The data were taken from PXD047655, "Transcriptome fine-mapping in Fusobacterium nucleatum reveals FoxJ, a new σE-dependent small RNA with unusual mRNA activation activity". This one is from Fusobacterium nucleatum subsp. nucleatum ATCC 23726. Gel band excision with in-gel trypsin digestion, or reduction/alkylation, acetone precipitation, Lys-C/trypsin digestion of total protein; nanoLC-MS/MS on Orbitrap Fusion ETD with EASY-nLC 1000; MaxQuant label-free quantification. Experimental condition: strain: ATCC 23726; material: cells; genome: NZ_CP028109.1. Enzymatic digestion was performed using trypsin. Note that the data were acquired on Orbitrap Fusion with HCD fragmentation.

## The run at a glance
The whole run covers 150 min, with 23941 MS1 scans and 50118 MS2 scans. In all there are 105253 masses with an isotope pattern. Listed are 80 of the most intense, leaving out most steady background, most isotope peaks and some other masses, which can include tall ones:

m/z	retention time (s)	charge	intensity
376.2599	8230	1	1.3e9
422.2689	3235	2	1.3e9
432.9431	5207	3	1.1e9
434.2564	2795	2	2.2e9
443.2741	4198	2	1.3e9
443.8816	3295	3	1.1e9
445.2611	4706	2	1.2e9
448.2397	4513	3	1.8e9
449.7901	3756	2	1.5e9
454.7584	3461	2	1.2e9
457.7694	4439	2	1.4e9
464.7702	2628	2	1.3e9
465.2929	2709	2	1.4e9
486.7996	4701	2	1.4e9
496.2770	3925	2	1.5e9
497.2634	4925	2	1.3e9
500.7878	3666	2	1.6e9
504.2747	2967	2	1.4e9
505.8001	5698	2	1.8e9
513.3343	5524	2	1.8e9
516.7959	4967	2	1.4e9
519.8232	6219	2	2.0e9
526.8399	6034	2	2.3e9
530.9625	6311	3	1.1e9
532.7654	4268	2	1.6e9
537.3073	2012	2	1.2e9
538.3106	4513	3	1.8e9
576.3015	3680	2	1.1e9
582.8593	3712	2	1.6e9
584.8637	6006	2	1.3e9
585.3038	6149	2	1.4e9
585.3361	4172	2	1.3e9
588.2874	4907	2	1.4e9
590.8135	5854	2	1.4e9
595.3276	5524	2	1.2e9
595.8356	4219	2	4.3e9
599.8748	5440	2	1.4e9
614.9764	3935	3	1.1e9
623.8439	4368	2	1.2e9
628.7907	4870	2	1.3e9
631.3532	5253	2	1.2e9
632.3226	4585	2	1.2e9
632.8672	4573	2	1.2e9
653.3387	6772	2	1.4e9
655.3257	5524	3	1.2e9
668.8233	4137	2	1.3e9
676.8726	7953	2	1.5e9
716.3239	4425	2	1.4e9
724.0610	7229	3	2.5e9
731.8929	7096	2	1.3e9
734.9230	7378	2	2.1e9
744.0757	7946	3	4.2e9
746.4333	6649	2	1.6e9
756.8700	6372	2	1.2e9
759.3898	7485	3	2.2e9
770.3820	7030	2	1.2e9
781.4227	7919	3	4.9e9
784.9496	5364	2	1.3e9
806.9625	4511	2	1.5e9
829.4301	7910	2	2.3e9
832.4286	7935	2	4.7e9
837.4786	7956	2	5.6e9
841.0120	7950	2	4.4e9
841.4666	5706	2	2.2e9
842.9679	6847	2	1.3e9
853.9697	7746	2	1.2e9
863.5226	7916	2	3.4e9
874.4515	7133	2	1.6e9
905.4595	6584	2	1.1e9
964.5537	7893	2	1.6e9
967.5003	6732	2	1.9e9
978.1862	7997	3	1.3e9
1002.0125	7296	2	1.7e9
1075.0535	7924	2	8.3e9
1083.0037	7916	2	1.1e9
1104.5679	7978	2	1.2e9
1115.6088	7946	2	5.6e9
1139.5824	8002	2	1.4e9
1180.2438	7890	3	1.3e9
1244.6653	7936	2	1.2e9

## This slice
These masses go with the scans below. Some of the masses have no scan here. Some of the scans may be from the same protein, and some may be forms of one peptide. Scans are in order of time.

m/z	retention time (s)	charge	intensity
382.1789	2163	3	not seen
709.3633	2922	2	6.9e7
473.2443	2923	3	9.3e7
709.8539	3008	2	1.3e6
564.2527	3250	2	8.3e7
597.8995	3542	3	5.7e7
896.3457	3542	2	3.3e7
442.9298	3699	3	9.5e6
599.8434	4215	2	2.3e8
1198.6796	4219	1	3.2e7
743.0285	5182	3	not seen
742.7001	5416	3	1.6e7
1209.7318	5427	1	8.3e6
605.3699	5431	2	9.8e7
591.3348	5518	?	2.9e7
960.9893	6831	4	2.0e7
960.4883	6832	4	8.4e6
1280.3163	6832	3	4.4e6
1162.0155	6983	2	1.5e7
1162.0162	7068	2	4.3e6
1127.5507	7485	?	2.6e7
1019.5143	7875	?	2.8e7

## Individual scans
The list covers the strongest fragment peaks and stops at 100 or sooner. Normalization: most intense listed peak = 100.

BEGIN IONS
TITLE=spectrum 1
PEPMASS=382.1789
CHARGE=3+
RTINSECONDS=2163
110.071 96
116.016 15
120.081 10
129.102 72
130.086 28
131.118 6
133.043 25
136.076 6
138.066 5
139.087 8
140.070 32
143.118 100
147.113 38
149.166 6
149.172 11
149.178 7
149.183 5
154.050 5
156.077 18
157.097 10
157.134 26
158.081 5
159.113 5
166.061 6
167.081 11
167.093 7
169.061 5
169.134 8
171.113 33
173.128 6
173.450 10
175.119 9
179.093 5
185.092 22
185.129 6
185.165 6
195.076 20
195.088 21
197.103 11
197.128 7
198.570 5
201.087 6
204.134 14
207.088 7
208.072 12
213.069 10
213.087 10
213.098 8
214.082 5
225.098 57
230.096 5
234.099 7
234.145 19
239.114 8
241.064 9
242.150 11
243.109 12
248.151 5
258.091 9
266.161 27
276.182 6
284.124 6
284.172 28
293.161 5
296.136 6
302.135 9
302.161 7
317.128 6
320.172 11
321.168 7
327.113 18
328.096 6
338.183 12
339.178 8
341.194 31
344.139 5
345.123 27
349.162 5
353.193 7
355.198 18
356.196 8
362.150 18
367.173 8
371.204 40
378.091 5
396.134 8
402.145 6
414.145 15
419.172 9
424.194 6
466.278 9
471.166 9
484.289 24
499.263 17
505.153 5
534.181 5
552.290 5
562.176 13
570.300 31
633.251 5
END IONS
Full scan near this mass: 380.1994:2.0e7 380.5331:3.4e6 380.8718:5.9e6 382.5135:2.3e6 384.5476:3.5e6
Rank 1: C[Carbamidomethyl]PSC[Carbamidomethyl]GVLSHK (confidence 99%)
From: Acetyl-coenzyme A carboxylase carboxyl transferase subunit beta (accD, Q8RGA0)
Peak annotations: 110.07 = imm. H, 129.10 = y1-H2O, 371.20 = y3, 147.11 = y1, 130.09 = y1-NH3, 284.17 = y2, 266.16 = y2-H2O, 345.12 = b3, 133.04 = a1, 484.29 = y4, 327.11 = b3-H2O, 562.18 = b5, 338.18 = internal-LSH, 320.17 = internal-LSH-H2O, 258.09 = b2, 466.28 = y4-H2O, 353.19 = y3-H2O, 317.13 = a3, 402.15 = internal-PSC[Carbamidomethyl]G, 505.15 = b4, 230.10 = a2, 534.18 = a5

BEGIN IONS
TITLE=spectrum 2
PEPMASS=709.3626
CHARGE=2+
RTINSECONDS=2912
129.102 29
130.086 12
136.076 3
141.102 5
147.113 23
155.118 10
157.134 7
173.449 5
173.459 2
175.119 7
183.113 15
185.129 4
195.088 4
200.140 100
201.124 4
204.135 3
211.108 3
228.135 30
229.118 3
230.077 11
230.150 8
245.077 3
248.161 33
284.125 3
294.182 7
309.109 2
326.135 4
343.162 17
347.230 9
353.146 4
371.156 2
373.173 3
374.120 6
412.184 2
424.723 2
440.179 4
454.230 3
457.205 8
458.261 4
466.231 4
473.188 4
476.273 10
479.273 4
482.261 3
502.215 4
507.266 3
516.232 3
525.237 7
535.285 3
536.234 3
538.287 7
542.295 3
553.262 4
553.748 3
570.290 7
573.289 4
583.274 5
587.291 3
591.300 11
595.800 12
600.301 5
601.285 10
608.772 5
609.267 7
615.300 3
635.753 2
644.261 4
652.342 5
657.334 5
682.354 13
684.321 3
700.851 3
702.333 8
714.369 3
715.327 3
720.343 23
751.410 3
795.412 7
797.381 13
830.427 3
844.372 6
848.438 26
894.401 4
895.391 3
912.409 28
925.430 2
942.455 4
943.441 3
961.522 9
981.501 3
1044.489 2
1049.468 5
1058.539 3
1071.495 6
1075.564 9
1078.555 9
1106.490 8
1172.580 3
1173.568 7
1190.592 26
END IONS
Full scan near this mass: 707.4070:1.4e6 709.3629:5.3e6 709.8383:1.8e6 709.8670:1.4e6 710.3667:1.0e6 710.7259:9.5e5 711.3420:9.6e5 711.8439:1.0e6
Rank 1: NIDNLKEDEVTK (confidence 99%)
From: Acetyl-coenzyme A carboxylase carboxyl transferase subunit beta (accD, Q8RGA0)
Peak annotations: 200.14 = a2, 248.16 = y2, 228.14 = b2, 129.10 = y1-H2O, 848.44 = y7, 1190.59 = y10, 147.11 = y1, 720.34 = y6, 343.16 = b3, 183.11 = internal-VT-H2O, 595.80 = y10++, 130.09 = y1-NH3, 591.30 = y5, 230.08 = internal-DN, 476.27 = y4, 1075.56 = y9, 961.52 = y8, 347.23 = y3, 230.15 = y2-H2O, 457.21 = b4, 702.33 = y6-H2O, 1173.57 = y10-NH3, 538.29 = y9++, 570.29 = b5, 374.12 = internal-EDE, 1071.50 = b9, 652.34 = y11++, 942.46 = b8, 473.19 = internal-EDEV, 502.22 = internal-KEDE, 573.29 = y5-H2O, 326.14 = b3-NH3, 440.18 = b4-NH3, 458.26 = y4-H2O, 553.26 = b5-NH3, 201.12 = internal-VT, 211.11 = b2-NH3, 1172.58 = y10-H2O, 700.85 = precursor-NH3++, 1058.54 = y9-NH3, 229.12 = internal-ID, 587.29 = y10-NH3++, 245.08 = internal-ED, 542.30 = a5, 830.43 = y7-H2O, 373.17 = internal-KED, 424.72 = y7++, 925.43 = b8-NH3

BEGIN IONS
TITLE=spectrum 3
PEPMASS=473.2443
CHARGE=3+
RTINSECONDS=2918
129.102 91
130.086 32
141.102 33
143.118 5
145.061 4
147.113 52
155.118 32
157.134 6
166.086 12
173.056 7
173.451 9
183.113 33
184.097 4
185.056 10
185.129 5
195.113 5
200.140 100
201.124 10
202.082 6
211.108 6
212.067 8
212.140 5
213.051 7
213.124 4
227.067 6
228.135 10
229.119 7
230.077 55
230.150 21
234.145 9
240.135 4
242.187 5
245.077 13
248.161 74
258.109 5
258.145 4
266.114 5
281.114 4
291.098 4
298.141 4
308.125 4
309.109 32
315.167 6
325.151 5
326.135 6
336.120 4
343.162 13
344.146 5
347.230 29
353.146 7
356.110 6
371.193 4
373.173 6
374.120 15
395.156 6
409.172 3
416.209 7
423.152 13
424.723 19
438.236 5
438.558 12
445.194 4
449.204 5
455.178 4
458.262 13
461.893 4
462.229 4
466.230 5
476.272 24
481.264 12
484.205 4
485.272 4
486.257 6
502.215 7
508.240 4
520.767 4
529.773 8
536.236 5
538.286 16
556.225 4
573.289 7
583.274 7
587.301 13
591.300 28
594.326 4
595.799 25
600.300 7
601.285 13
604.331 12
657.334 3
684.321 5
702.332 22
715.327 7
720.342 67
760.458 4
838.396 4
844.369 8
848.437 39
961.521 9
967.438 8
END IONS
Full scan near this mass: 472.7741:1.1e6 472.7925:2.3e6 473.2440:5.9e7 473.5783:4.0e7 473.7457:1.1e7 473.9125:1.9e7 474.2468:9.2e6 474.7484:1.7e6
The same neutral mass as scan 2, in a different charge state and at about the same time. Recurring here: scan 2's y4, y5, y6, y7, y7++, y8, y9++ and y10++.
Rank 1: NIDNLKEDEVTK (confidence 99%)
From: Acetyl-coenzyme A carboxylase carboxyl transferase subunit beta (accD, Q8RGA0)
Peak annotations: 200.14 = a2, 129.10 = y1-H2O, 248.16 = y2, 720.34 = y6, 230.08 = internal-DN, 147.11 = y1, 848.44 = y7, 183.11 = internal-VT-H2O, 130.09 = y1-NH3, 347.23 = y3, 591.30 = y5, 595.80 = y10++, 476.27 = y4, 702.33 = y6-H2O, 230.15 = y2-H2O, 424.72 = y7++, 538.29 = y9++, 374.12 = internal-EDE, 458.26 = y4-H2O, 245.08 = internal-ED, 343.16 = b3, 481.26 = y8++, 201.12 = internal-VT, 228.14 = b2, 961.52 = y8, 529.77 = y9-NH3++, 573.29 = y5-H2O, 229.12 = internal-ID, 416.21 = y7-NH3++, 502.22 = internal-KEDE, 227.07 = internal-ED-H2O, 356.11 = internal-EDE-H2O, 326.14 = b3-NH3, 202.08 = internal-DN-CO, 211.11 = b2-NH3, 315.17 = a3, 486.26 = internal-LKED, 373.17 = internal-KED, 325.15 = b3-H2O, 242.19 = internal-LK, 344.15 = internal-DEV, 258.15 = internal-KE, 485.27 = internal-NLKE, 445.19 = internal-DEVT, 240.14 = internal-KE-H2O

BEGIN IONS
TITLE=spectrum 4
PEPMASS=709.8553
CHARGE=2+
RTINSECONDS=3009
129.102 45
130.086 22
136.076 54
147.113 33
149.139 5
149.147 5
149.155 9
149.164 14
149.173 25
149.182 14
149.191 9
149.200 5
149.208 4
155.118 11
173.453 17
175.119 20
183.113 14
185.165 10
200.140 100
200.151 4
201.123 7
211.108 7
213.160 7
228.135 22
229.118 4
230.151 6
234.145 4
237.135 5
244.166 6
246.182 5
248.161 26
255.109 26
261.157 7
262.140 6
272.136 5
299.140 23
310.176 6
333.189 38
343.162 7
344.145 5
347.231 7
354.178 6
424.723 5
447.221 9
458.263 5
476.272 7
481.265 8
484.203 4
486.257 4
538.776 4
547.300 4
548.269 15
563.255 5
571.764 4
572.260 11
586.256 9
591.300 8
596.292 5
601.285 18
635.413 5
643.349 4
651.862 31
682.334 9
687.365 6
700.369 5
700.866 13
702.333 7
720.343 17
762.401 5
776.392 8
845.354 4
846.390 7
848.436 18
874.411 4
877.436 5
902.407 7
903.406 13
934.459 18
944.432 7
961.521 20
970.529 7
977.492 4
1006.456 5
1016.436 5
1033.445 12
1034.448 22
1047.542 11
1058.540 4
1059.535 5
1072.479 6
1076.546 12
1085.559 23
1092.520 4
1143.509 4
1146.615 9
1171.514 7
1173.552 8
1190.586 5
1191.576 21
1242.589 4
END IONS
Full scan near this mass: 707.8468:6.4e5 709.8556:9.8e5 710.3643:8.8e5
Compared with scan 3, this peptide measures about 0.98 Da heavier. The peaks in common include that scan's y3, y4, y5, y6, y7, y7++, y8 and y8++. Shifted by that mass, divided by the ion's charge: that scan's y9++ to 538.78, y10++ to 596.29.
Rank 1: NIDN[Deamidated]LKEDEVTK (confidence 99%)
From: Acetyl-coenzyme A carboxylase carboxyl transferase subunit beta (accD, Q8RGA0)
Peak annotations: 200.14 = a2, 129.10 = y1-H2O, 147.11 = y1, 248.16 = y2, 228.14 = b2, 130.09 = y1-NH3, 1191.58 = y10, 961.52 = y8, 848.44 = y7, 720.34 = y6, 1076.55 = y9, 481.27 = y8++, 591.30 = y5, 343.16 = b3, 476.27 = y4, 702.33 = y6-H2O, 211.11 = b2-NH3, 347.23 = y3, 1072.48 = b9, 230.15 = y2-H2O, 596.29 = y10++, 424.72 = y7++, 458.26 = y4-H2O, 1059.54 = y9-H2O 13C, 344.15 = internal-IDN[Deamidated], 538.78 = y9++, 1058.54 = y9-H2O, 486.26 = internal-N[Deamidated]LKE

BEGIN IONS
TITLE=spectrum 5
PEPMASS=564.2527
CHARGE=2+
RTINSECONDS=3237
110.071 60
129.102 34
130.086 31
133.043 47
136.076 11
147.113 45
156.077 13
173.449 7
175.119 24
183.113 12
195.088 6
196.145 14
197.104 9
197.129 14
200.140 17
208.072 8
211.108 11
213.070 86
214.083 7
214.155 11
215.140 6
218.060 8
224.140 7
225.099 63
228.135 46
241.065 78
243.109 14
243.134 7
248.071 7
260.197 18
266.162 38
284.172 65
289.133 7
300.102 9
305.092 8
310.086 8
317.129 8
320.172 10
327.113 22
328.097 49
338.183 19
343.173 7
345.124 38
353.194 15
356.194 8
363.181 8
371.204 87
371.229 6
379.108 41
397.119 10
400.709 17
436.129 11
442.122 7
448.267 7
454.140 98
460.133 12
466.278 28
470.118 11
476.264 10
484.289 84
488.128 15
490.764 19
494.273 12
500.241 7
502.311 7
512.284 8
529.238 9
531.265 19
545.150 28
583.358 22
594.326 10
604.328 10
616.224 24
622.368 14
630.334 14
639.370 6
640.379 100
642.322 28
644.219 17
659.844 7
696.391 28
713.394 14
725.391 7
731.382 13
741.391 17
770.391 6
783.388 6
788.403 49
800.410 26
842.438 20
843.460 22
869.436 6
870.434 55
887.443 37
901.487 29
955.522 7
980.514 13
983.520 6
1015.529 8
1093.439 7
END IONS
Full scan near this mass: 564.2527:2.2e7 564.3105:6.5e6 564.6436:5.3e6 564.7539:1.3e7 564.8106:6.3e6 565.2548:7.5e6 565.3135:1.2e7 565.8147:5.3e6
Against scan 1, this peptide measures about 17.02 Da lighter. Recurring here: scan 1's y1, y2, y3 and y4. Moved by the same mass: scan 1's b2 to 241.07, b3 to 328.10, b4 to 488.13, b5 to 545.15.
Rank 1: C[Pyro-carbamidomethyl]PSC[Carbamidomethyl]GVLSHK (confidence 75%)
From: Acetyl-coenzyme A carboxylase carboxyl transferase subunit beta (accD, Q8RGA0), if the peptide is right
Peak annotations: 640.38 = y6, 371.20 = y3, 213.07 = a2, 484.29 = y4, 241.07 = b2, 284.17 = y2, 225.10 = internal-SH, 110.07 = imm. H, 328.10 = b3, 133.04 = imm. C(cam), 147.11 = y1, 345.12 = internal-PSC[Carbamidomethyl], 266.16 = y2-H2O, 887.44 = y8, 129.10 = y1-H2O, 130.09 = y1-NH3, 545.15 = b5, 466.28 = y4-H2O, 800.41 = y7, 616.22 = a6, 583.36 = y5, 327.11 = internal-PSC[Carbamidomethyl]-H2O, 338.18 = internal-LSH, 400.71 = y7++, 644.22 = b6, 488.13 = b4, 353.19 = y3-H2O, 622.37 = y6-H2O, 460.13 = a4, 470.12 = b4-H2O, 320.17 = internal-LSH-H2O, 300.10 = a3, 197.10 = internal-SH-CO, 305.09 = internal-SC[Carbamidomethyl]G, 317.13 = internal-C[Carbamidomethyl]GV, 310.09 = b3-H2O, 218.06 = internal-C[Carbamidomethyl]G, 248.07 = internal-SC[Carbamidomethyl], 783.39 = y7-NH3, 869.44 = y8-H2O

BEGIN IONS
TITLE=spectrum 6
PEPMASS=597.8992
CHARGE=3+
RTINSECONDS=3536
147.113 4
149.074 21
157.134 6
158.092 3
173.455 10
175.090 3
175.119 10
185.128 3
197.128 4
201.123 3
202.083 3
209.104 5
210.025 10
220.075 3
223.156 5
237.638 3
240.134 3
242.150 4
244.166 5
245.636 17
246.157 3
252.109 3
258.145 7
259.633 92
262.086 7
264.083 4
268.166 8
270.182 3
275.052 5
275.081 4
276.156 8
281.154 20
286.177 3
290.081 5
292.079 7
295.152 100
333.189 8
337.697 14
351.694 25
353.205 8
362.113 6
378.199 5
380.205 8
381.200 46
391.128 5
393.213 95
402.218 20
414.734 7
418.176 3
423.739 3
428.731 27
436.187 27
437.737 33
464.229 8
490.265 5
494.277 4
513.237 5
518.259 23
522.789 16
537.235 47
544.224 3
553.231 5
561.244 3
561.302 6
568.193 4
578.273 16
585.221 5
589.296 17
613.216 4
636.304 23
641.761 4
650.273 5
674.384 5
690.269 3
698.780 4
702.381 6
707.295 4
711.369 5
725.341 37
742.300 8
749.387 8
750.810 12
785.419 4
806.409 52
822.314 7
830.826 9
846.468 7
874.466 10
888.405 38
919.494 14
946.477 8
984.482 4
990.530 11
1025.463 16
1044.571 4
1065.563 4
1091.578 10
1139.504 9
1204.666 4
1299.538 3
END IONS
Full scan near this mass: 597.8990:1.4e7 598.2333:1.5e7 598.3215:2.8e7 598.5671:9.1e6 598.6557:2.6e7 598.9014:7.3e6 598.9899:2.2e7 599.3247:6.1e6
Rank 1: MC[Carbamidomethyl]SNC[Carbamidomethyl]NHYFNMSAR (confidence 99%)
From: Acetyl-coenzyme A carboxylase carboxyl transferase subunit beta (accD, Q8RGA0)
Peak annotations: 888.41 = y7, 725.34 = y6, 1025.46 = y8, 578.27 = y5, 750.81 = y12++, 175.12 = y1, 1139.50 = y9, 830.83 = y13++, 333.19 = y3, 464.23 = y4, 742.30 = y12-NH3++, 292.08 = b2, 822.31 = y13-NH3++, 513.24 = y8++, 650.27 = y10++, 264.08 = a2, 707.30 = y11++, 641.76 = y10-NH3++, 698.78 = y11-NH3++, 246.16 = y2, 561.24 = y5-NH3, 158.09 = y1-NH3, 1299.54 = y10
Likely also present: RSHHALTAIGLVTC[Carbamidomethyl]EK/3 at m/z 598.32, with 147.11 = y1, 276.16 = y2, 381.20 = b3, 436.19 = y3, 518.26 = b4, 537.24 = y4, 589.30 = b5, 636.30 = y5, 702.38 = b6, 749.39 = y6, 806.41 = y7, 874.47 = b8, 919.49 = y8, 990.53 = y9, 1044.57 = b10, 1091.58 = y10, 1204.67 = y11

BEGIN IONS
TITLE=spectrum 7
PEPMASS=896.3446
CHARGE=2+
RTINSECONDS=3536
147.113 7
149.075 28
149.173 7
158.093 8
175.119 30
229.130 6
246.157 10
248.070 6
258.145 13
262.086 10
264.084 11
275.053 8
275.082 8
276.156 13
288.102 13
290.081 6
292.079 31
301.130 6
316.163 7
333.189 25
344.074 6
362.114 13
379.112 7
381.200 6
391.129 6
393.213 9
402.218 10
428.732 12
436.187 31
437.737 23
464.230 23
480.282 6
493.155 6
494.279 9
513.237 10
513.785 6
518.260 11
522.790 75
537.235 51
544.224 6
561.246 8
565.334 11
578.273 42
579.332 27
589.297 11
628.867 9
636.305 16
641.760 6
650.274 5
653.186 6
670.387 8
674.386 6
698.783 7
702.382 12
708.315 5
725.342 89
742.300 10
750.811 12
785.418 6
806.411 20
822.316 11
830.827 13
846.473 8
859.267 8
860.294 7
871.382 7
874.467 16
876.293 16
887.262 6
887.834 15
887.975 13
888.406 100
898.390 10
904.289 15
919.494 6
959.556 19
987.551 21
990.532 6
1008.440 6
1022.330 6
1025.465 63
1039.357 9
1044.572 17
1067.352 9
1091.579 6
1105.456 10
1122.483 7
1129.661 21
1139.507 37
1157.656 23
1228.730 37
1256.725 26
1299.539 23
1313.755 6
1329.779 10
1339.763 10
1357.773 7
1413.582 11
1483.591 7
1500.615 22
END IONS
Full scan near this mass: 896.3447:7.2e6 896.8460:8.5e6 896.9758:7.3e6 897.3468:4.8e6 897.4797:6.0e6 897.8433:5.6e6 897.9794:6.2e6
The same neutral mass as scan 6, at another charge and at about the same time. The peaks in common include scan 6's y7, y8, y8++, y9, y10, y10++, y12++ and y13++.
Rank 1: MC[Carbamidomethyl]SNC[Carbamidomethyl]NHYFNMSAR (confidence 99%)
From: Acetyl-coenzyme A carboxylase carboxyl transferase subunit beta (accD, Q8RGA0)
Peak annotations: 888.41 = y7, 725.34 = y6, 1025.47 = y8, 578.27 = y5, 1139.51 = y9, 292.08 = b2, 175.12 = y1, 333.19 = y3, 464.23 = y4, 1299.54 = y10, 1500.62 = y12, 876.29 = a7, 887.83 = precursor-NH3++, 904.29 = b7, 362.11 = internal-C[Carbamidomethyl]SN, 830.83 = y13++, 750.81 = y12++, 1413.58 = y11, 822.32 = y13-NH3++, 264.08 = a2, 742.30 = y12-NH3++, 513.24 = y8++, 246.16 = y2, 1067.35 = b8, 1039.36 = a8, 561.25 = y5-NH3, 275.08 = internal-NC[Carbamidomethyl], 158.09 = y1-NH3, 1122.48 = y9-NH3, 871.38 = y7-NH3, 316.16 = y3-NH3, 379.11 = b3, 1483.59 = y12-NH3, 698.78 = y11-NH3++, 493.16 = b4, 887.26 = b7-NH3, 1008.44 = y8-NH3, 248.07 = internal-C[Carbamidomethyl]S, 301.13 = internal-HY, 653.19 = b5, 229.13 = y2-NH3, 641.76 = y10-NH3++, 650.27 = y10++, 708.32 = y6-NH3
Likely also present: RSHHALTAIGLVTC[Carbamidomethyl]EK/2 at m/z 896.98, with 147.11 = y1, 276.16 = y2, 381.20 = b3, 436.19 = y3, 518.26 = b4, 537.24 = y4, 589.30 = b5, 636.31 = y5, 702.38 = b6, 806.41 = y7, 874.47 = b8, 919.49 = y8, 987.55 = b9, 990.53 = y9, 1044.57 = b10, 1091.58 = y10, 1157.66 = b11, 1256.73 = b12, 1357.77 = b13

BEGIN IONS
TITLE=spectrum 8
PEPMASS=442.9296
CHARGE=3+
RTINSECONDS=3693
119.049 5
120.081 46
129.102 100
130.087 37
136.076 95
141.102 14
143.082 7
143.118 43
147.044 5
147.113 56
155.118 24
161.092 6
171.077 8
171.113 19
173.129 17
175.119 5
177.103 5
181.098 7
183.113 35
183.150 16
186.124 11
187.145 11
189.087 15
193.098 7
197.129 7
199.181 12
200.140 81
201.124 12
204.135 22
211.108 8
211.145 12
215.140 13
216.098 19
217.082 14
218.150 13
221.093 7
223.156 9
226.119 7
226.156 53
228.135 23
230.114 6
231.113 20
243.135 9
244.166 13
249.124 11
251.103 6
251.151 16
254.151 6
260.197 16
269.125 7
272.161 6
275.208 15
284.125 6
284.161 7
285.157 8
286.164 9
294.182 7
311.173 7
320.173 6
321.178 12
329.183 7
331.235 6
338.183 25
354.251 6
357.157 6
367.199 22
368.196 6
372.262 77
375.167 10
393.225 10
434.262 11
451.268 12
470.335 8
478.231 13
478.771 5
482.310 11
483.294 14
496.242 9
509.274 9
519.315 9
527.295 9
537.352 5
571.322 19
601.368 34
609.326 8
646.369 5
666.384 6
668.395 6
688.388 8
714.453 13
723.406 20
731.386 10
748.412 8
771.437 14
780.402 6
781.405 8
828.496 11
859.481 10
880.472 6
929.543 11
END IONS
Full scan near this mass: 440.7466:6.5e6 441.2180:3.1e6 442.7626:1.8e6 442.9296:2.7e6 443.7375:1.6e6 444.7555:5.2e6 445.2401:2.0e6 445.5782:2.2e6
Rank 1: NLGLTNITQPKK (confidence 99%)
From: Acetyl-coenzyme A carboxylase carboxyl transferase subunit beta (accD, Q8RGA0)
Peak annotations: 129.10 = y1-H2O, 200.14 = a2, 372.26 = y3, 147.11 = y1, 130.09 = y1-NH3, 601.37 = y5, 228.14 = b2, 275.21 = y2, 483.29 = y4-NH3, 714.45 = y6, 929.54 = y8, 482.31 = y4-H2O, 828.50 = y7, 211.11 = b2-NH3, 285.16 = b3, 311.17 = internal-LTN-H2O, 329.18 = internal-LTN, 354.25 = y3-H2O, 272.16 = internal-GLT, 254.15 = internal-GLT-H2O

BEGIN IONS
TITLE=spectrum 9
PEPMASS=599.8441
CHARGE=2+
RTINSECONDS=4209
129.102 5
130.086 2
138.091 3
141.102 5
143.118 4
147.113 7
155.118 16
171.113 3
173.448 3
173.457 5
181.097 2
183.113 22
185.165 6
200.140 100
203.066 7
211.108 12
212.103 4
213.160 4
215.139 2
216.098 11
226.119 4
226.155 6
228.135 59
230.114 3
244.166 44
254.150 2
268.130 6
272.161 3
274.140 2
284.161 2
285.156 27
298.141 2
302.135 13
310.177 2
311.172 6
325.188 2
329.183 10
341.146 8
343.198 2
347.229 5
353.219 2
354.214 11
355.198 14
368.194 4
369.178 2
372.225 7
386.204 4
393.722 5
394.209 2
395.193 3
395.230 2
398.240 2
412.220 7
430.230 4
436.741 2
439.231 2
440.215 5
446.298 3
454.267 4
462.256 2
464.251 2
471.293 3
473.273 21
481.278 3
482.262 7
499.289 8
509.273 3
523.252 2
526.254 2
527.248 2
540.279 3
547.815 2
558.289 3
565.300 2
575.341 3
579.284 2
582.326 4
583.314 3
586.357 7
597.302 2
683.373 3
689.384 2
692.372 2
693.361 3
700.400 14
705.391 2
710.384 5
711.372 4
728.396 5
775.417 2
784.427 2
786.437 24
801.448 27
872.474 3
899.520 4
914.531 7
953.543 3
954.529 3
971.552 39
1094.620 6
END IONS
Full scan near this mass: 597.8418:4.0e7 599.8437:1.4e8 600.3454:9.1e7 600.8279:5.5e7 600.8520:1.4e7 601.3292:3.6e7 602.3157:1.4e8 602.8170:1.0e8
Compared with scan 8, the neutral mass is about 128.09 Da lighter. Shared peaks include that scan's b2, b3 and y1. Shifted by that mass: that scan's y3 to 244.17 (y2 here), y5 to 473.27 (y4 here), y6 to 586.36 (y5 here), y7 to 700.40 (y6 here), y8 to 801.45 (y7 here).
Rank 1: NLGLTNITQPK (confidence 99%)
From: Acetyl-coenzyme A carboxylase carboxyl transferase subunit beta (accD, Q8RGA0)
Peak annotations: 200.14 = a2, 228.14 = b2, 244.17 = y2, 971.55 = y9, 801.45 = y7, 285.16 = b3, 473.27 = y4, 700.40 = y6, 355.20 = y3-NH3, 211.11 = b2-NH3, 354.21 = y3-H2O, 216.10 = internal-TN, 329.18 = internal-LTN, 499.29 = b5, 372.23 = y3, 586.36 = y5, 147.11 = y1, 914.53 = y8, 482.26 = b5-NH3, 226.16 = y2-H2O, 268.13 = b3-NH3, 311.17 = internal-LTN-H2O, 129.10 = y1-H2O, 430.23 = internal-TNIT, 226.12 = internal-QP, 386.20 = internal-GLTN, 212.10 = internal-TQ-H2O, 143.12 = internal-LG-CO, 471.29 = a5, 171.11 = internal-LG, 230.11 = internal-TQ, 954.53 = y9-NH3, 953.54 = y9-H2O, 272.16 = internal-GLT, 481.28 = b5-H2O, 683.37 = y6-NH3, 130.09 = y1-NH3, 215.14 = internal-LT, 254.15 = internal-GLT-H2O, 784.43 = y7-NH3, 325.19 = internal-ITQ-H2O, 398.24 = b4, 343.20 = internal-ITQ
Likely also present: SDVLPNEVSLK/2 at m/z 600.83, with 203.07 = b2, 302.14 = b3, 347.23 = y3, 446.30 = y4, 575.34 = y5, 689.38 = y6, 786.44 = y7, 899.52 = y8

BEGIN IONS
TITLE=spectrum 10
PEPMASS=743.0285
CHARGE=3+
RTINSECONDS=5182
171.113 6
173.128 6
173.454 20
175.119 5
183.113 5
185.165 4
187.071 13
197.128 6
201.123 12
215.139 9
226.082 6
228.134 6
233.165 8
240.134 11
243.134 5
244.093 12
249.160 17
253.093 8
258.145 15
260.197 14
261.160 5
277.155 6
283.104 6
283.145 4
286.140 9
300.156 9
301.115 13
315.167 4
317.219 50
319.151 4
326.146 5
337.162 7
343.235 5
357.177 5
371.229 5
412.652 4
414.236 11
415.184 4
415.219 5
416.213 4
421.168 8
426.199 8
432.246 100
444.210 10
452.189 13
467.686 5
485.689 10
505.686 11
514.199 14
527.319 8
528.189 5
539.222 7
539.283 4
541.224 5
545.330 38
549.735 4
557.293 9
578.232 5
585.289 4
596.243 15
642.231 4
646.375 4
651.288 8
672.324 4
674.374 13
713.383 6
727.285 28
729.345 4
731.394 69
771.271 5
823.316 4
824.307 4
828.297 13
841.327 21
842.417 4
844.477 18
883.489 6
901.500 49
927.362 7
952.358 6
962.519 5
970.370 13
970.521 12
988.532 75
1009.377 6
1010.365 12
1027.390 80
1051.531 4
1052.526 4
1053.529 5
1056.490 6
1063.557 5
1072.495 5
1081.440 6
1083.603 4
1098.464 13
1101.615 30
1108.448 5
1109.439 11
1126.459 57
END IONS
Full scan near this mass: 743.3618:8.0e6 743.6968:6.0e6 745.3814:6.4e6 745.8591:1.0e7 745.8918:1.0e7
Rank 1: AQHDSGMNEGVISGLGEIN[Deamidated]GLK (confidence 60%); AQHDSGMNEGVISGIGEIN[Deamidated]GLK (confidence 25%); AQHDSGMNEGVISGIGELN[Deamidated]GIK (confidence 10%)
These differ only by I and L, which have the same mass.
From: Acetyl-coenzyme A carboxylase carboxyl transferase subunit beta (accD, Q8RGA0)
Peak annotations for the first candidate: 432.25 = y4, 1027.39 = b10, 988.53 = y10, 731.39 = y7, 1126.46 = b11, 317.22 = y3, 901.50 = y9, 545.33 = y5, 1101.62 = y11, 727.29 = b7, 841.33 = b8, 844.48 = y8, 258.15 = internal-ISG, 596.24 = b6, 260.20 = y2, 514.20 = b10++, 187.07 = internal-EG, 452.19 = b4, 1098.46 = a11, 970.37 = b9, 301.12 = internal-NEG, 674.37 = y6, 1010.37 = b10-NH3, 201.12 = internal-IS, 244.09 = internal-NE, 970.52 = y10-H2O, 1109.44 = b11-NH3, 240.13 = internal-ISG-H2O, 414.24 = y4-H2O, 505.69 = b10-NH3++, 485.69 = b9++, 286.14 = internal-EGV, 215.14 = internal-EI-CO, 300.16 = internal-LGE, 421.17 = b8++, 253.09 = internal-HD, 337.16 = b3, 539.22 = b5, 171.11 = internal-GL, 883.49 = y9-H2O, 228.13 = internal-GLG, 283.10 = internal-NEG-H2O, 173.13 = internal-IS-CO, 1009.38 = b10-H2O, 713.38 = y7-H2O, 952.36 = b9-H2O, 226.08 = internal-NE-H2O, 578.23 = b6-H2O, 243.13 = internal-EI, 183.11 = internal-IS-H2O, 357.18 = internal-GLGE, 1108.45 = b11-H2O, 415.22 = y4-NH3, 371.23 = internal-ISGL, 1083.60 = y11-H2O, 823.32 = b8-H2O, 412.65 = b8-NH3++, 315.17 = internal-SGLG, 824.31 = b8-NH3, 319.15 = b3-H2O, 415.18 = internal-GEIN[Deamidated]

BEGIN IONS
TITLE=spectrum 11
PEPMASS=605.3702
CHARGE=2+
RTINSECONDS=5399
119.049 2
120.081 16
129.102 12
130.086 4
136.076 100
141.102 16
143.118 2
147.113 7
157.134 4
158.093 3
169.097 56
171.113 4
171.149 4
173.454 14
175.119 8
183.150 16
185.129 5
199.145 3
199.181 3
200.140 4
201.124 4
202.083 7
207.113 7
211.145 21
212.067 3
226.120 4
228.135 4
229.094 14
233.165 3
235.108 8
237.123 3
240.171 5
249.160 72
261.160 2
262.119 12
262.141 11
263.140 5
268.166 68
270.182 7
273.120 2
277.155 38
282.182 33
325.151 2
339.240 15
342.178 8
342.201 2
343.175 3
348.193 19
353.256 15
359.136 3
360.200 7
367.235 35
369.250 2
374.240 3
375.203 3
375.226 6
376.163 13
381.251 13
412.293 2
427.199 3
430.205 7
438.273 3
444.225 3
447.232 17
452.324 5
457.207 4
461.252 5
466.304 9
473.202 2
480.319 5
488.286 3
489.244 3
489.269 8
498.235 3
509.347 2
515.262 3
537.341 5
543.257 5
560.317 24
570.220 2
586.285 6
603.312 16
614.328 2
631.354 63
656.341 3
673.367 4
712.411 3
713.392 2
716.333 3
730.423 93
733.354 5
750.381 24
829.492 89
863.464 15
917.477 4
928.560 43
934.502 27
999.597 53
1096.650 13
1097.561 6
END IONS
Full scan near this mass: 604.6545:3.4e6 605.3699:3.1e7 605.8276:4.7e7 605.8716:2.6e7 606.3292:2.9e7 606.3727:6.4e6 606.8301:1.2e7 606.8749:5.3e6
Rank 1: IPAVVVAISGGAR (confidence 99%)
From: Acetyl-coenzyme A carboxylase carboxyl transferase subunit beta (accD, Q8RGA0)
Peak annotations: 730.42 = y8, 829.49 = y9, 268.17 = internal-PAV, 631.35 = y7, 999.60 = y11, 928.56 = y10, 367.24 = internal-PAVV, 282.18 = b3, 560.32 = y6, 211.15 = b2, 447.23 = y5, 183.15 = a2, 353.26 = a4, 381.25 = b4, 1096.65 = y12, 466.30 = internal-PAVVV, 175.12 = y1, 430.21 = y5-NH3, 270.18 = internal-AVV, 202.08 = internal-SGG, 360.20 = y4, 452.32 = a5, 480.32 = b5, 537.34 = internal-PAVVVA, 343.18 = y4-NH3, 158.09 = y1-NH3, 712.41 = y8-H2O, 369.25 = internal-AVVV, 614.33 = y7-NH3, 713.39 = y8-NH3, 273.12 = internal-SGGA
Likely also present: IYALFNNIDK/2 at m/z 605.83, with 147.11 = y1, 262.14 = y2, 277.16 = b2, 348.19 = b3, 375.23 = y3, 489.27 = y4, 603.31 = y5, 750.38 = y6, 863.46 = y7, 934.50 = y8, 1097.56 = y9

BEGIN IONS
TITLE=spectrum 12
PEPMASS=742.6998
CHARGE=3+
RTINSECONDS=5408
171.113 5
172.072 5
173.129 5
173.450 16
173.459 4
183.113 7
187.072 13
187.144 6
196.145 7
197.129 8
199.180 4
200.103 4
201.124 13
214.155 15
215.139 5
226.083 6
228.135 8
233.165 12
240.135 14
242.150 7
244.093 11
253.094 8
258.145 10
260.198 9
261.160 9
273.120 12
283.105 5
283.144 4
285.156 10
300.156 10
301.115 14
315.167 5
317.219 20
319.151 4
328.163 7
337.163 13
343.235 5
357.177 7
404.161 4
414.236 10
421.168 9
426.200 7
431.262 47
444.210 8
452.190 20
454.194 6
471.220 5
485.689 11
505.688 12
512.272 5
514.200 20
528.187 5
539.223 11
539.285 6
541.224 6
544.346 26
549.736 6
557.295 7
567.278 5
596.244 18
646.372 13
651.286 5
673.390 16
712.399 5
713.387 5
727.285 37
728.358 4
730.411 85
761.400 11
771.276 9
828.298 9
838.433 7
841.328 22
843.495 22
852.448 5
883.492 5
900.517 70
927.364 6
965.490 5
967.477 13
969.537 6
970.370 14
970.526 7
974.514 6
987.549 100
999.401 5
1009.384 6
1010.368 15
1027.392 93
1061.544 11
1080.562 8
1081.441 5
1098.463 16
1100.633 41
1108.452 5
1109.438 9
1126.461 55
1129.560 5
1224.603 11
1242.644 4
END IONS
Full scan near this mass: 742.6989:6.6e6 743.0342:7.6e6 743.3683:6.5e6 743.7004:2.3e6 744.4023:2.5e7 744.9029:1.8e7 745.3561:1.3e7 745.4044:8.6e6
Rank 1: AQHDSGMNEGVISGLGEINGLK (confidence 35%); AQHDSGMNEGVISGIGELNGIK (confidence 30%); AQHDSGMNEGVISGIGEINGLK (confidence 30%)
These differ only by I and L, which have the same mass.
From: Acetyl-coenzyme A carboxylase carboxyl transferase subunit beta (accD, Q8RGA0)
Peak annotations for the first candidate: 987.55 = y10, 1027.39 = b10, 730.41 = y7, 900.52 = y9, 1126.46 = b11, 431.26 = y4, 1100.63 = y11, 727.29 = b7, 544.35 = y5, 843.50 = y8, 841.33 = b8, 514.20 = b10++, 452.19 = b4, 317.22 = y3, 596.24 = b6, 1098.46 = a11, 673.39 = y6, 1010.37 = b10-NH3, 970.37 = b9, 301.12 = internal-NEG, 240.14 = internal-ISG-H2O, 201.12 = internal-IS, 187.07 = internal-EG, 337.16 = b3, 505.69 = b10-NH3++, 485.69 = b9++, 244.09 = internal-NE, 539.22 = b5, 285.16 = internal-ING, 258.15 = internal-ISG, 300.16 = internal-LGE, 414.24 = y4-NH3, 1109.44 = b11-NH3, 421.17 = b8++, 260.20 = y2, 253.09 = internal-HD, 228.14 = internal-IN, 183.11 = internal-IS-H2O, 970.53 = y10-NH3, 357.18 = internal-EIN, 1009.38 = b10-H2O, 969.54 = y10-H2O, 226.08 = internal-NE-H2O, 883.49 = y9-NH3, 172.07 = internal-NG, 171.11 = internal-GL, 283.11 = internal-NEG-H2O, 173.13 = internal-IS-CO, 712.40 = y7-H2O, 315.17 = internal-SGLG, 713.39 = y7-NH3, 1108.45 = b11-H2O, 999.40 = a10, 200.10 = b2, 319.15 = b3-H2O
Likely also present: IFYSNVDGVMLAR/2 at m/z 742.88, with 261.16 = b2, 646.37 = y6, 761.40 = y7, 974.51 = y9, 1061.54 = y10, 1224.60 = y11

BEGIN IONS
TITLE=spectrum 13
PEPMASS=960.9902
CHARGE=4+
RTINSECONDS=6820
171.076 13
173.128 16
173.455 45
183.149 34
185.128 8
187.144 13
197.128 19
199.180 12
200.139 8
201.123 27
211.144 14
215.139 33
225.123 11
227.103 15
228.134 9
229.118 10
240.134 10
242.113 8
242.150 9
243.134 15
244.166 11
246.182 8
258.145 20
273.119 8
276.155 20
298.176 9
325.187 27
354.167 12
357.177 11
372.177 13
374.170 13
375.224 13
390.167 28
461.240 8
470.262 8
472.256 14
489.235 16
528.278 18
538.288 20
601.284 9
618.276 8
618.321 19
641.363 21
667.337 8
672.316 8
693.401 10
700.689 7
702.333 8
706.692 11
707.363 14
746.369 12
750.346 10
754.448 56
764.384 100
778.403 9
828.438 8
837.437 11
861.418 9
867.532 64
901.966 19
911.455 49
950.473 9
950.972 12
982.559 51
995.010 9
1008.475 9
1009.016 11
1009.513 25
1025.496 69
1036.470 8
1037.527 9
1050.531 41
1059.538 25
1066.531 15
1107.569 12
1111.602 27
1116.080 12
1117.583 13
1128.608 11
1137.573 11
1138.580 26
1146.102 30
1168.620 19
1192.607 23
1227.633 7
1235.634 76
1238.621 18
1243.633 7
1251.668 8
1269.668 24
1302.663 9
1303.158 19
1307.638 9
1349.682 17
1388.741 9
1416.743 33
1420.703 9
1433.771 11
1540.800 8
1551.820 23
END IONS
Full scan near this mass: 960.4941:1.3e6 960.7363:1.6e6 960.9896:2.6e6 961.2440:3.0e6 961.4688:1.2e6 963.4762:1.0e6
Rank 1: ERIELLIDEGTFKEEDVTLTSANPINFPEYVEK isolated at M+2 (confidence 98%)
From: Acetyl-coenzyme A carboxylase carboxyl transferase subunit beta (accD, Q8RGA0)
Peak annotations: 764.38 = y6, 1235.63 = y10, 1025.50 = y8, 867.53 = b7, 754.45 = b6, 982.56 = b8, 911.46 = y7, 1050.53 = b18-H2O++, 183.15 = internal-PI-CO, 1416.74 = b12, 215.14 = internal-TL, 390.17 = internal-PEY, 1111.60 = b9, 325.19 = internal-NPI, 201.12 = internal-VT, 1138.58 = y9, 1059.54 = b18++, 1009.51 = b17++ 13C, 1269.67 = b11, 641.36 = b5, 538.29 = y4, 258.15 = y2-H2O, 276.16 = y2, 1303.16 = b23++ 13C, 901.97 = b15++, 197.13 = internal-TL-H2O, 618.32 = y10++, 1168.62 = b10, 528.28 = b4, 1349.68 = y11, 173.13 = internal-VT-CO, 489.24 = internal-PEYV, 227.10 = internal-PE, 243.13 = internal-IE, 211.14 = internal-PI, 472.26 = internal-PINF, 187.14 = internal-TL-CO, 375.22 = y3, 374.17 = internal-FPE, 746.37 = y6-H2O, 1107.57 = b19-NH3++, 950.97 = b16-NH3++, 1116.08 = b19++, 1009.02 = b17++, 225.12 = internal-IE-H2O, 706.69 = b18+++, 837.44 = b14++, 229.12 = internal-ID, 228.13 = internal-IN, 1008.48 = y8-NH3, 950.47 = b16-H2O++, 1420.70 = y12, 1388.74 = a12, 1302.66 = b23++, 667.34 = y5, 200.14 = internal-IN-CO, 273.12 = internal-SAN, 618.28 = internal-PEYVE, 828.44 = b14-H2O++, 1251.67 = b11-H2O

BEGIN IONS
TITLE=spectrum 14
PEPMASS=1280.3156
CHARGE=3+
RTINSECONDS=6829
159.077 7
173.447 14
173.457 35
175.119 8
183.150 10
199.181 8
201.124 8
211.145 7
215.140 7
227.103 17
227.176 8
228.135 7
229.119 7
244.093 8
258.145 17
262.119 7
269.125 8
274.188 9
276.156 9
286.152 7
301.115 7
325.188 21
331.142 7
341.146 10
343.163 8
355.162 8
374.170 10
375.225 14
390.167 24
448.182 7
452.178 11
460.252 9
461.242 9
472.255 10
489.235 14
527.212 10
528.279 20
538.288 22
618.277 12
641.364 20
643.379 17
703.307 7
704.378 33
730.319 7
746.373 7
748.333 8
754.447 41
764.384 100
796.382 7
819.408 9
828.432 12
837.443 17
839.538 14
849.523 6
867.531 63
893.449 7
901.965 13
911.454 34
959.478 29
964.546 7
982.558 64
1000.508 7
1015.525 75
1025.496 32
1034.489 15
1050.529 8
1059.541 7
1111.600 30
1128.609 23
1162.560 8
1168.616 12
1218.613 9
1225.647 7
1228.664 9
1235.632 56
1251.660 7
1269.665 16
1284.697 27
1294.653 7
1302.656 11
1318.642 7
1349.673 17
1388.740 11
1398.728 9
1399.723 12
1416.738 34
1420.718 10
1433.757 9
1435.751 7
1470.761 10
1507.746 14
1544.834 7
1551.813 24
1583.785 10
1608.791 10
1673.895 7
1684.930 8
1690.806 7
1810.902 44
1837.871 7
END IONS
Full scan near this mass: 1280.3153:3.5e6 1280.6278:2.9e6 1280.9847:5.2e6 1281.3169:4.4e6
Rank 1: ERIELLIDEGTFKEEDVTLTSANPINFPEYVEK (confidence 99%)
From: Acetyl-coenzyme A carboxylase carboxyl transferase subunit beta (accD, Q8RGA0)
Peak annotations: 764.38 = y6, 982.56 = b8, 867.53 = b7, 1235.63 = y10, 754.45 = b6, 1416.74 = b12, 911.45 = y7, 1025.50 = y8, 1111.60 = b9, 959.48 = b16++, 390.17 = internal-PEY, 538.29 = y4, 325.19 = internal-NPI, 528.28 = b4, 641.36 = b5, 227.10 = internal-PE, 837.44 = b14++, 258.15 = y2-H2O, 1349.67 = y11, 1269.67 = b11, 839.54 = a7, 489.24 = internal-PEYV, 375.23 = y3, 1507.75 = y13, 901.97 = b15++, 1399.72 = b12-NH3, 828.43 = b14-H2O++, 1168.62 = b10, 618.28 = internal-PEYVE, 1302.66 = b23++, 1388.74 = a12, 183.15 = internal-PI-CO, 374.17 = internal-FPE, 1608.79 = y14, 472.26 = internal-PINF, 1420.72 = y12, 276.16 = y2, 1398.73 = b12-H2O, 1218.61 = y10-NH3, 269.13 = b2-NH3, 227.18 = internal-LL, 201.12 = internal-VT, 199.18 = internal-LL-CO, 1050.53 = b18-H2O++, 215.14 = internal-TL, 1251.66 = b11-H2O, 746.37 = y6-H2O, 286.15 = b2, 796.38 = y14-NH3++, 964.55 = b8-H2O, 1544.83 = b13, 1059.54 = b18++, 262.12 = internal-NF, 159.08 = internal-GT, 893.45 = y7-H2O, 229.12 = internal-ID, 228.14 = internal-IN, 211.15 = internal-PI, 849.52 = b7-H2O

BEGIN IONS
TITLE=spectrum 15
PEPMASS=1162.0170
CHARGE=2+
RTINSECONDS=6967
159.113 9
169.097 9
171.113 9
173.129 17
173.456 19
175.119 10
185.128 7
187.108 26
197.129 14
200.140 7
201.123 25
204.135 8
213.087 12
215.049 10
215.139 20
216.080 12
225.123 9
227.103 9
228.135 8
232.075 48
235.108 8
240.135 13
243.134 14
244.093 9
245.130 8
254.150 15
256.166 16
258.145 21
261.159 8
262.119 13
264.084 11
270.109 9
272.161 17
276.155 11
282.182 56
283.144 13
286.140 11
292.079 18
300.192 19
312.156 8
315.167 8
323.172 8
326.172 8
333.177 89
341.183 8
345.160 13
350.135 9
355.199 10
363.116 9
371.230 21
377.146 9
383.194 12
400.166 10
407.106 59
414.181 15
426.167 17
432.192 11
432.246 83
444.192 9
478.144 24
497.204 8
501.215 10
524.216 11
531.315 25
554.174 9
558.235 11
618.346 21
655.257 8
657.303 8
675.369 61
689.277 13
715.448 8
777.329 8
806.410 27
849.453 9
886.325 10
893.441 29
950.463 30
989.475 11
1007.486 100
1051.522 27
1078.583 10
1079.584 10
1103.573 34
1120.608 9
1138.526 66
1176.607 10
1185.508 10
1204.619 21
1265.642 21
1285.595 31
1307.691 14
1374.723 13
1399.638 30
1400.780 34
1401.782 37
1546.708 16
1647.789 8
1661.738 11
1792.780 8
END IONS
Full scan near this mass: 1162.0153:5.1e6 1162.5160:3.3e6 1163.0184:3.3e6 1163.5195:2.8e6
Rank 1: VSIAC[Carbamidomethyl]MDFNFMGGSMGSVVGEK (confidence 99%)
From: Acetyl-coenzyme A carboxylase carboxyl transferase subunit beta (accD, Q8RGA0)
Peak annotations: 1007.49 = y11, 333.18 = y3, 432.25 = y4, 1138.53 = y12, 675.37 = y7, 407.11 = internal-C[Carbamidomethyl]MD, 282.18 = b3-H2O, 232.08 = internal-AC[Carbamidomethyl], 1285.60 = y13, 950.46 = y10, 1399.64 = y14, 893.44 = y9, 806.41 = y8, 187.11 = b2, 531.32 = y5, 201.12 = internal-SI, 478.14 = internal-AC[Carbamidomethyl]MD, 618.35 = y6, 371.23 = b4, 258.15 = y2-H2O, 300.19 = b3, 292.08 = internal-C[Carbamidomethyl]M, 173.13 = internal-SI-CO, 272.16 = internal-SIA, 256.17 = internal-VVG, 1546.71 = y15, 254.15 = internal-SIA-H2O, 262.12 = internal-FN, 345.16 = internal-IAC[Carbamidomethyl], 524.22 = internal-DFNF, 989.48 = y11-H2O, 432.19 = internal-SIAC[Carbamidomethyl], 276.16 = y2, 286.14 = internal-VGE, 1661.74 = y16, 264.08 = internal-C[Carbamidomethyl]M-CO, 1185.51 = b10, 377.15 = internal-DFN, 554.17 = internal-C[Carbamidomethyl]MDF, 169.10 = b2-H2O, 363.12 = internal-AC[Carbamidomethyl]M, 159.11 = a2, 1792.78 = y17, 777.33 = b7, 315.17 = y3-H2O, 185.13 = internal-IA

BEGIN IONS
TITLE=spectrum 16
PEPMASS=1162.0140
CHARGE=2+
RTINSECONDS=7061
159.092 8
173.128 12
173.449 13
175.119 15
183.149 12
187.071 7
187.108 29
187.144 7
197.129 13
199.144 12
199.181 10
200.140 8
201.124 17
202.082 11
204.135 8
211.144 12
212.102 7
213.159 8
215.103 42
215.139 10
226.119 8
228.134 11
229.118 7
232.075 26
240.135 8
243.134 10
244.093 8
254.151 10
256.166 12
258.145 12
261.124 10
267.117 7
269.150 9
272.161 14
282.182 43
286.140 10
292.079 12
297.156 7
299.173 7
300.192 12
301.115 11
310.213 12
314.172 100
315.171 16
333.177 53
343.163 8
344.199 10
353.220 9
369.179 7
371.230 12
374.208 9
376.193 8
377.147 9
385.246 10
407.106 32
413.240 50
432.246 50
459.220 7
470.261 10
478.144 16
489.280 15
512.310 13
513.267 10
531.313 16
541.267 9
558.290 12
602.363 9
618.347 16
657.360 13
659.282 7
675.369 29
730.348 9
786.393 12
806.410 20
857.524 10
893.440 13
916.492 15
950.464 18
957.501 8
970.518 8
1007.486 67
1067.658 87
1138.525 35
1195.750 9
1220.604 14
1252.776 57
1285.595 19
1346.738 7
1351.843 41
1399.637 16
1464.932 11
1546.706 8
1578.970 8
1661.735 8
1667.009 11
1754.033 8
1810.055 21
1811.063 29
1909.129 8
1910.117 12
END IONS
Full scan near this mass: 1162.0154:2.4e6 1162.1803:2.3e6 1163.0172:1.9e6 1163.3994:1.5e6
Same precursor as scan 15, but 2 min later. Recurring here: that scan's y9, y10, y11, y12, y13, y14, y15 and y16.
Rank 1: VSIAC[Carbamidomethyl]MDFNFMGGSMGSVVGEK (confidence 99%)
From: Acetyl-coenzyme A carboxylase carboxyl transferase subunit beta (accD, Q8RGA0)
Peak annotations: 1007.49 = y11, 333.18 = y3, 432.25 = y4, 282.18 = b3-H2O, 1138.53 = y12, 407.11 = internal-C[Carbamidomethyl]MD, 187.11 = b2, 675.37 = y7, 806.41 = y8, 1285.60 = y13, 950.46 = y10, 531.31 = y5, 478.14 = internal-AC[Carbamidomethyl]MD, 1399.64 = y14, 618.35 = y6, 272.16 = internal-SIA, 893.44 = y9, 657.36 = y7-H2O, 258.15 = y2-H2O, 371.23 = b4, 300.19 = b3, 256.17 = internal-VVG, 202.08 = internal-GGS, 254.15 = internal-SIA-H2O, 286.14 = internal-VGE, 353.22 = b4-H2O, 377.15 = internal-DFN, 1546.71 = y15, 1661.74 = y16

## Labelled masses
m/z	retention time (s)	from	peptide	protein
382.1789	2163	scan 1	C[Carbamidomethyl]PSC[Carbamidomethyl]GVLSHK	accD
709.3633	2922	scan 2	NIDNLKEDEVTK	accD
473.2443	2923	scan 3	NIDNLKEDEVTK	accD
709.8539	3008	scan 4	NIDN[Deamidated]LKEDEVTK	accD
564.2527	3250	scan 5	C[Pyro-carbamidomethyl]PSC[Carbamidomethyl]GVLSHK (uncertain)	accD, if the peptide is right
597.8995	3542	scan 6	MC[Carbamidomethyl]SNC[Carbamidomethyl]NHYFNMSAR	accD
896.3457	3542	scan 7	MC[Carbamidomethyl]SNC[Carbamidomethyl]NHYFNMSAR	accD
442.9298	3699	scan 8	NLGLTNITQPKK	accD
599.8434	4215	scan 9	NLGLTNITQPK	accD
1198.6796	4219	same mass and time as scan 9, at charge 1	NLGLTNITQPK	accD
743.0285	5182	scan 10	AQHDSGMNEGVISGLGEIN[Deamidated]GLK (I or L uncertain)	accD
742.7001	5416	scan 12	AQHDSGMNEGVISGLGEINGLK (I or L uncertain)	accD
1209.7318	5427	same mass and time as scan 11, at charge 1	IPAVVVAISGGAR	accD
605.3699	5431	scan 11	IPAVVVAISGGAR	accD
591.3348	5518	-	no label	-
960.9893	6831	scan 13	ERIELLIDEGTFKEEDVTLTSANPINFPEYVEK isolated at M+2	accD
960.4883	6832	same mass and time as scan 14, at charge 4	ERIELLIDEGTFKEEDVTLTSANPINFPEYVEK	accD
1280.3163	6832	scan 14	ERIELLIDEGTFKEEDVTLTSANPINFPEYVEK	accD
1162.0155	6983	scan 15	VSIAC[Carbamidomethyl]MDFNFMGGSMGSVVGEK	accD
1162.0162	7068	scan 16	VSIAC[Carbamidomethyl]MDFNFMGGSMGSVVGEK	accD
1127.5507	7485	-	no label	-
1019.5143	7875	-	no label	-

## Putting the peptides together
- Scans 1, 2, 3, 4, 6, 7, 8, 9, 10, 11, 12, 13, 14, 15 and 16: 9 peptides of Acetyl-coenzyme A carboxylase carboxyl transferase subunit beta (accD, Q8RGA0). These scans cover residues 10-21, 44-65, 74-120, 124-167 and 180-192 of its 304 residues. Scan 5 may belong here too.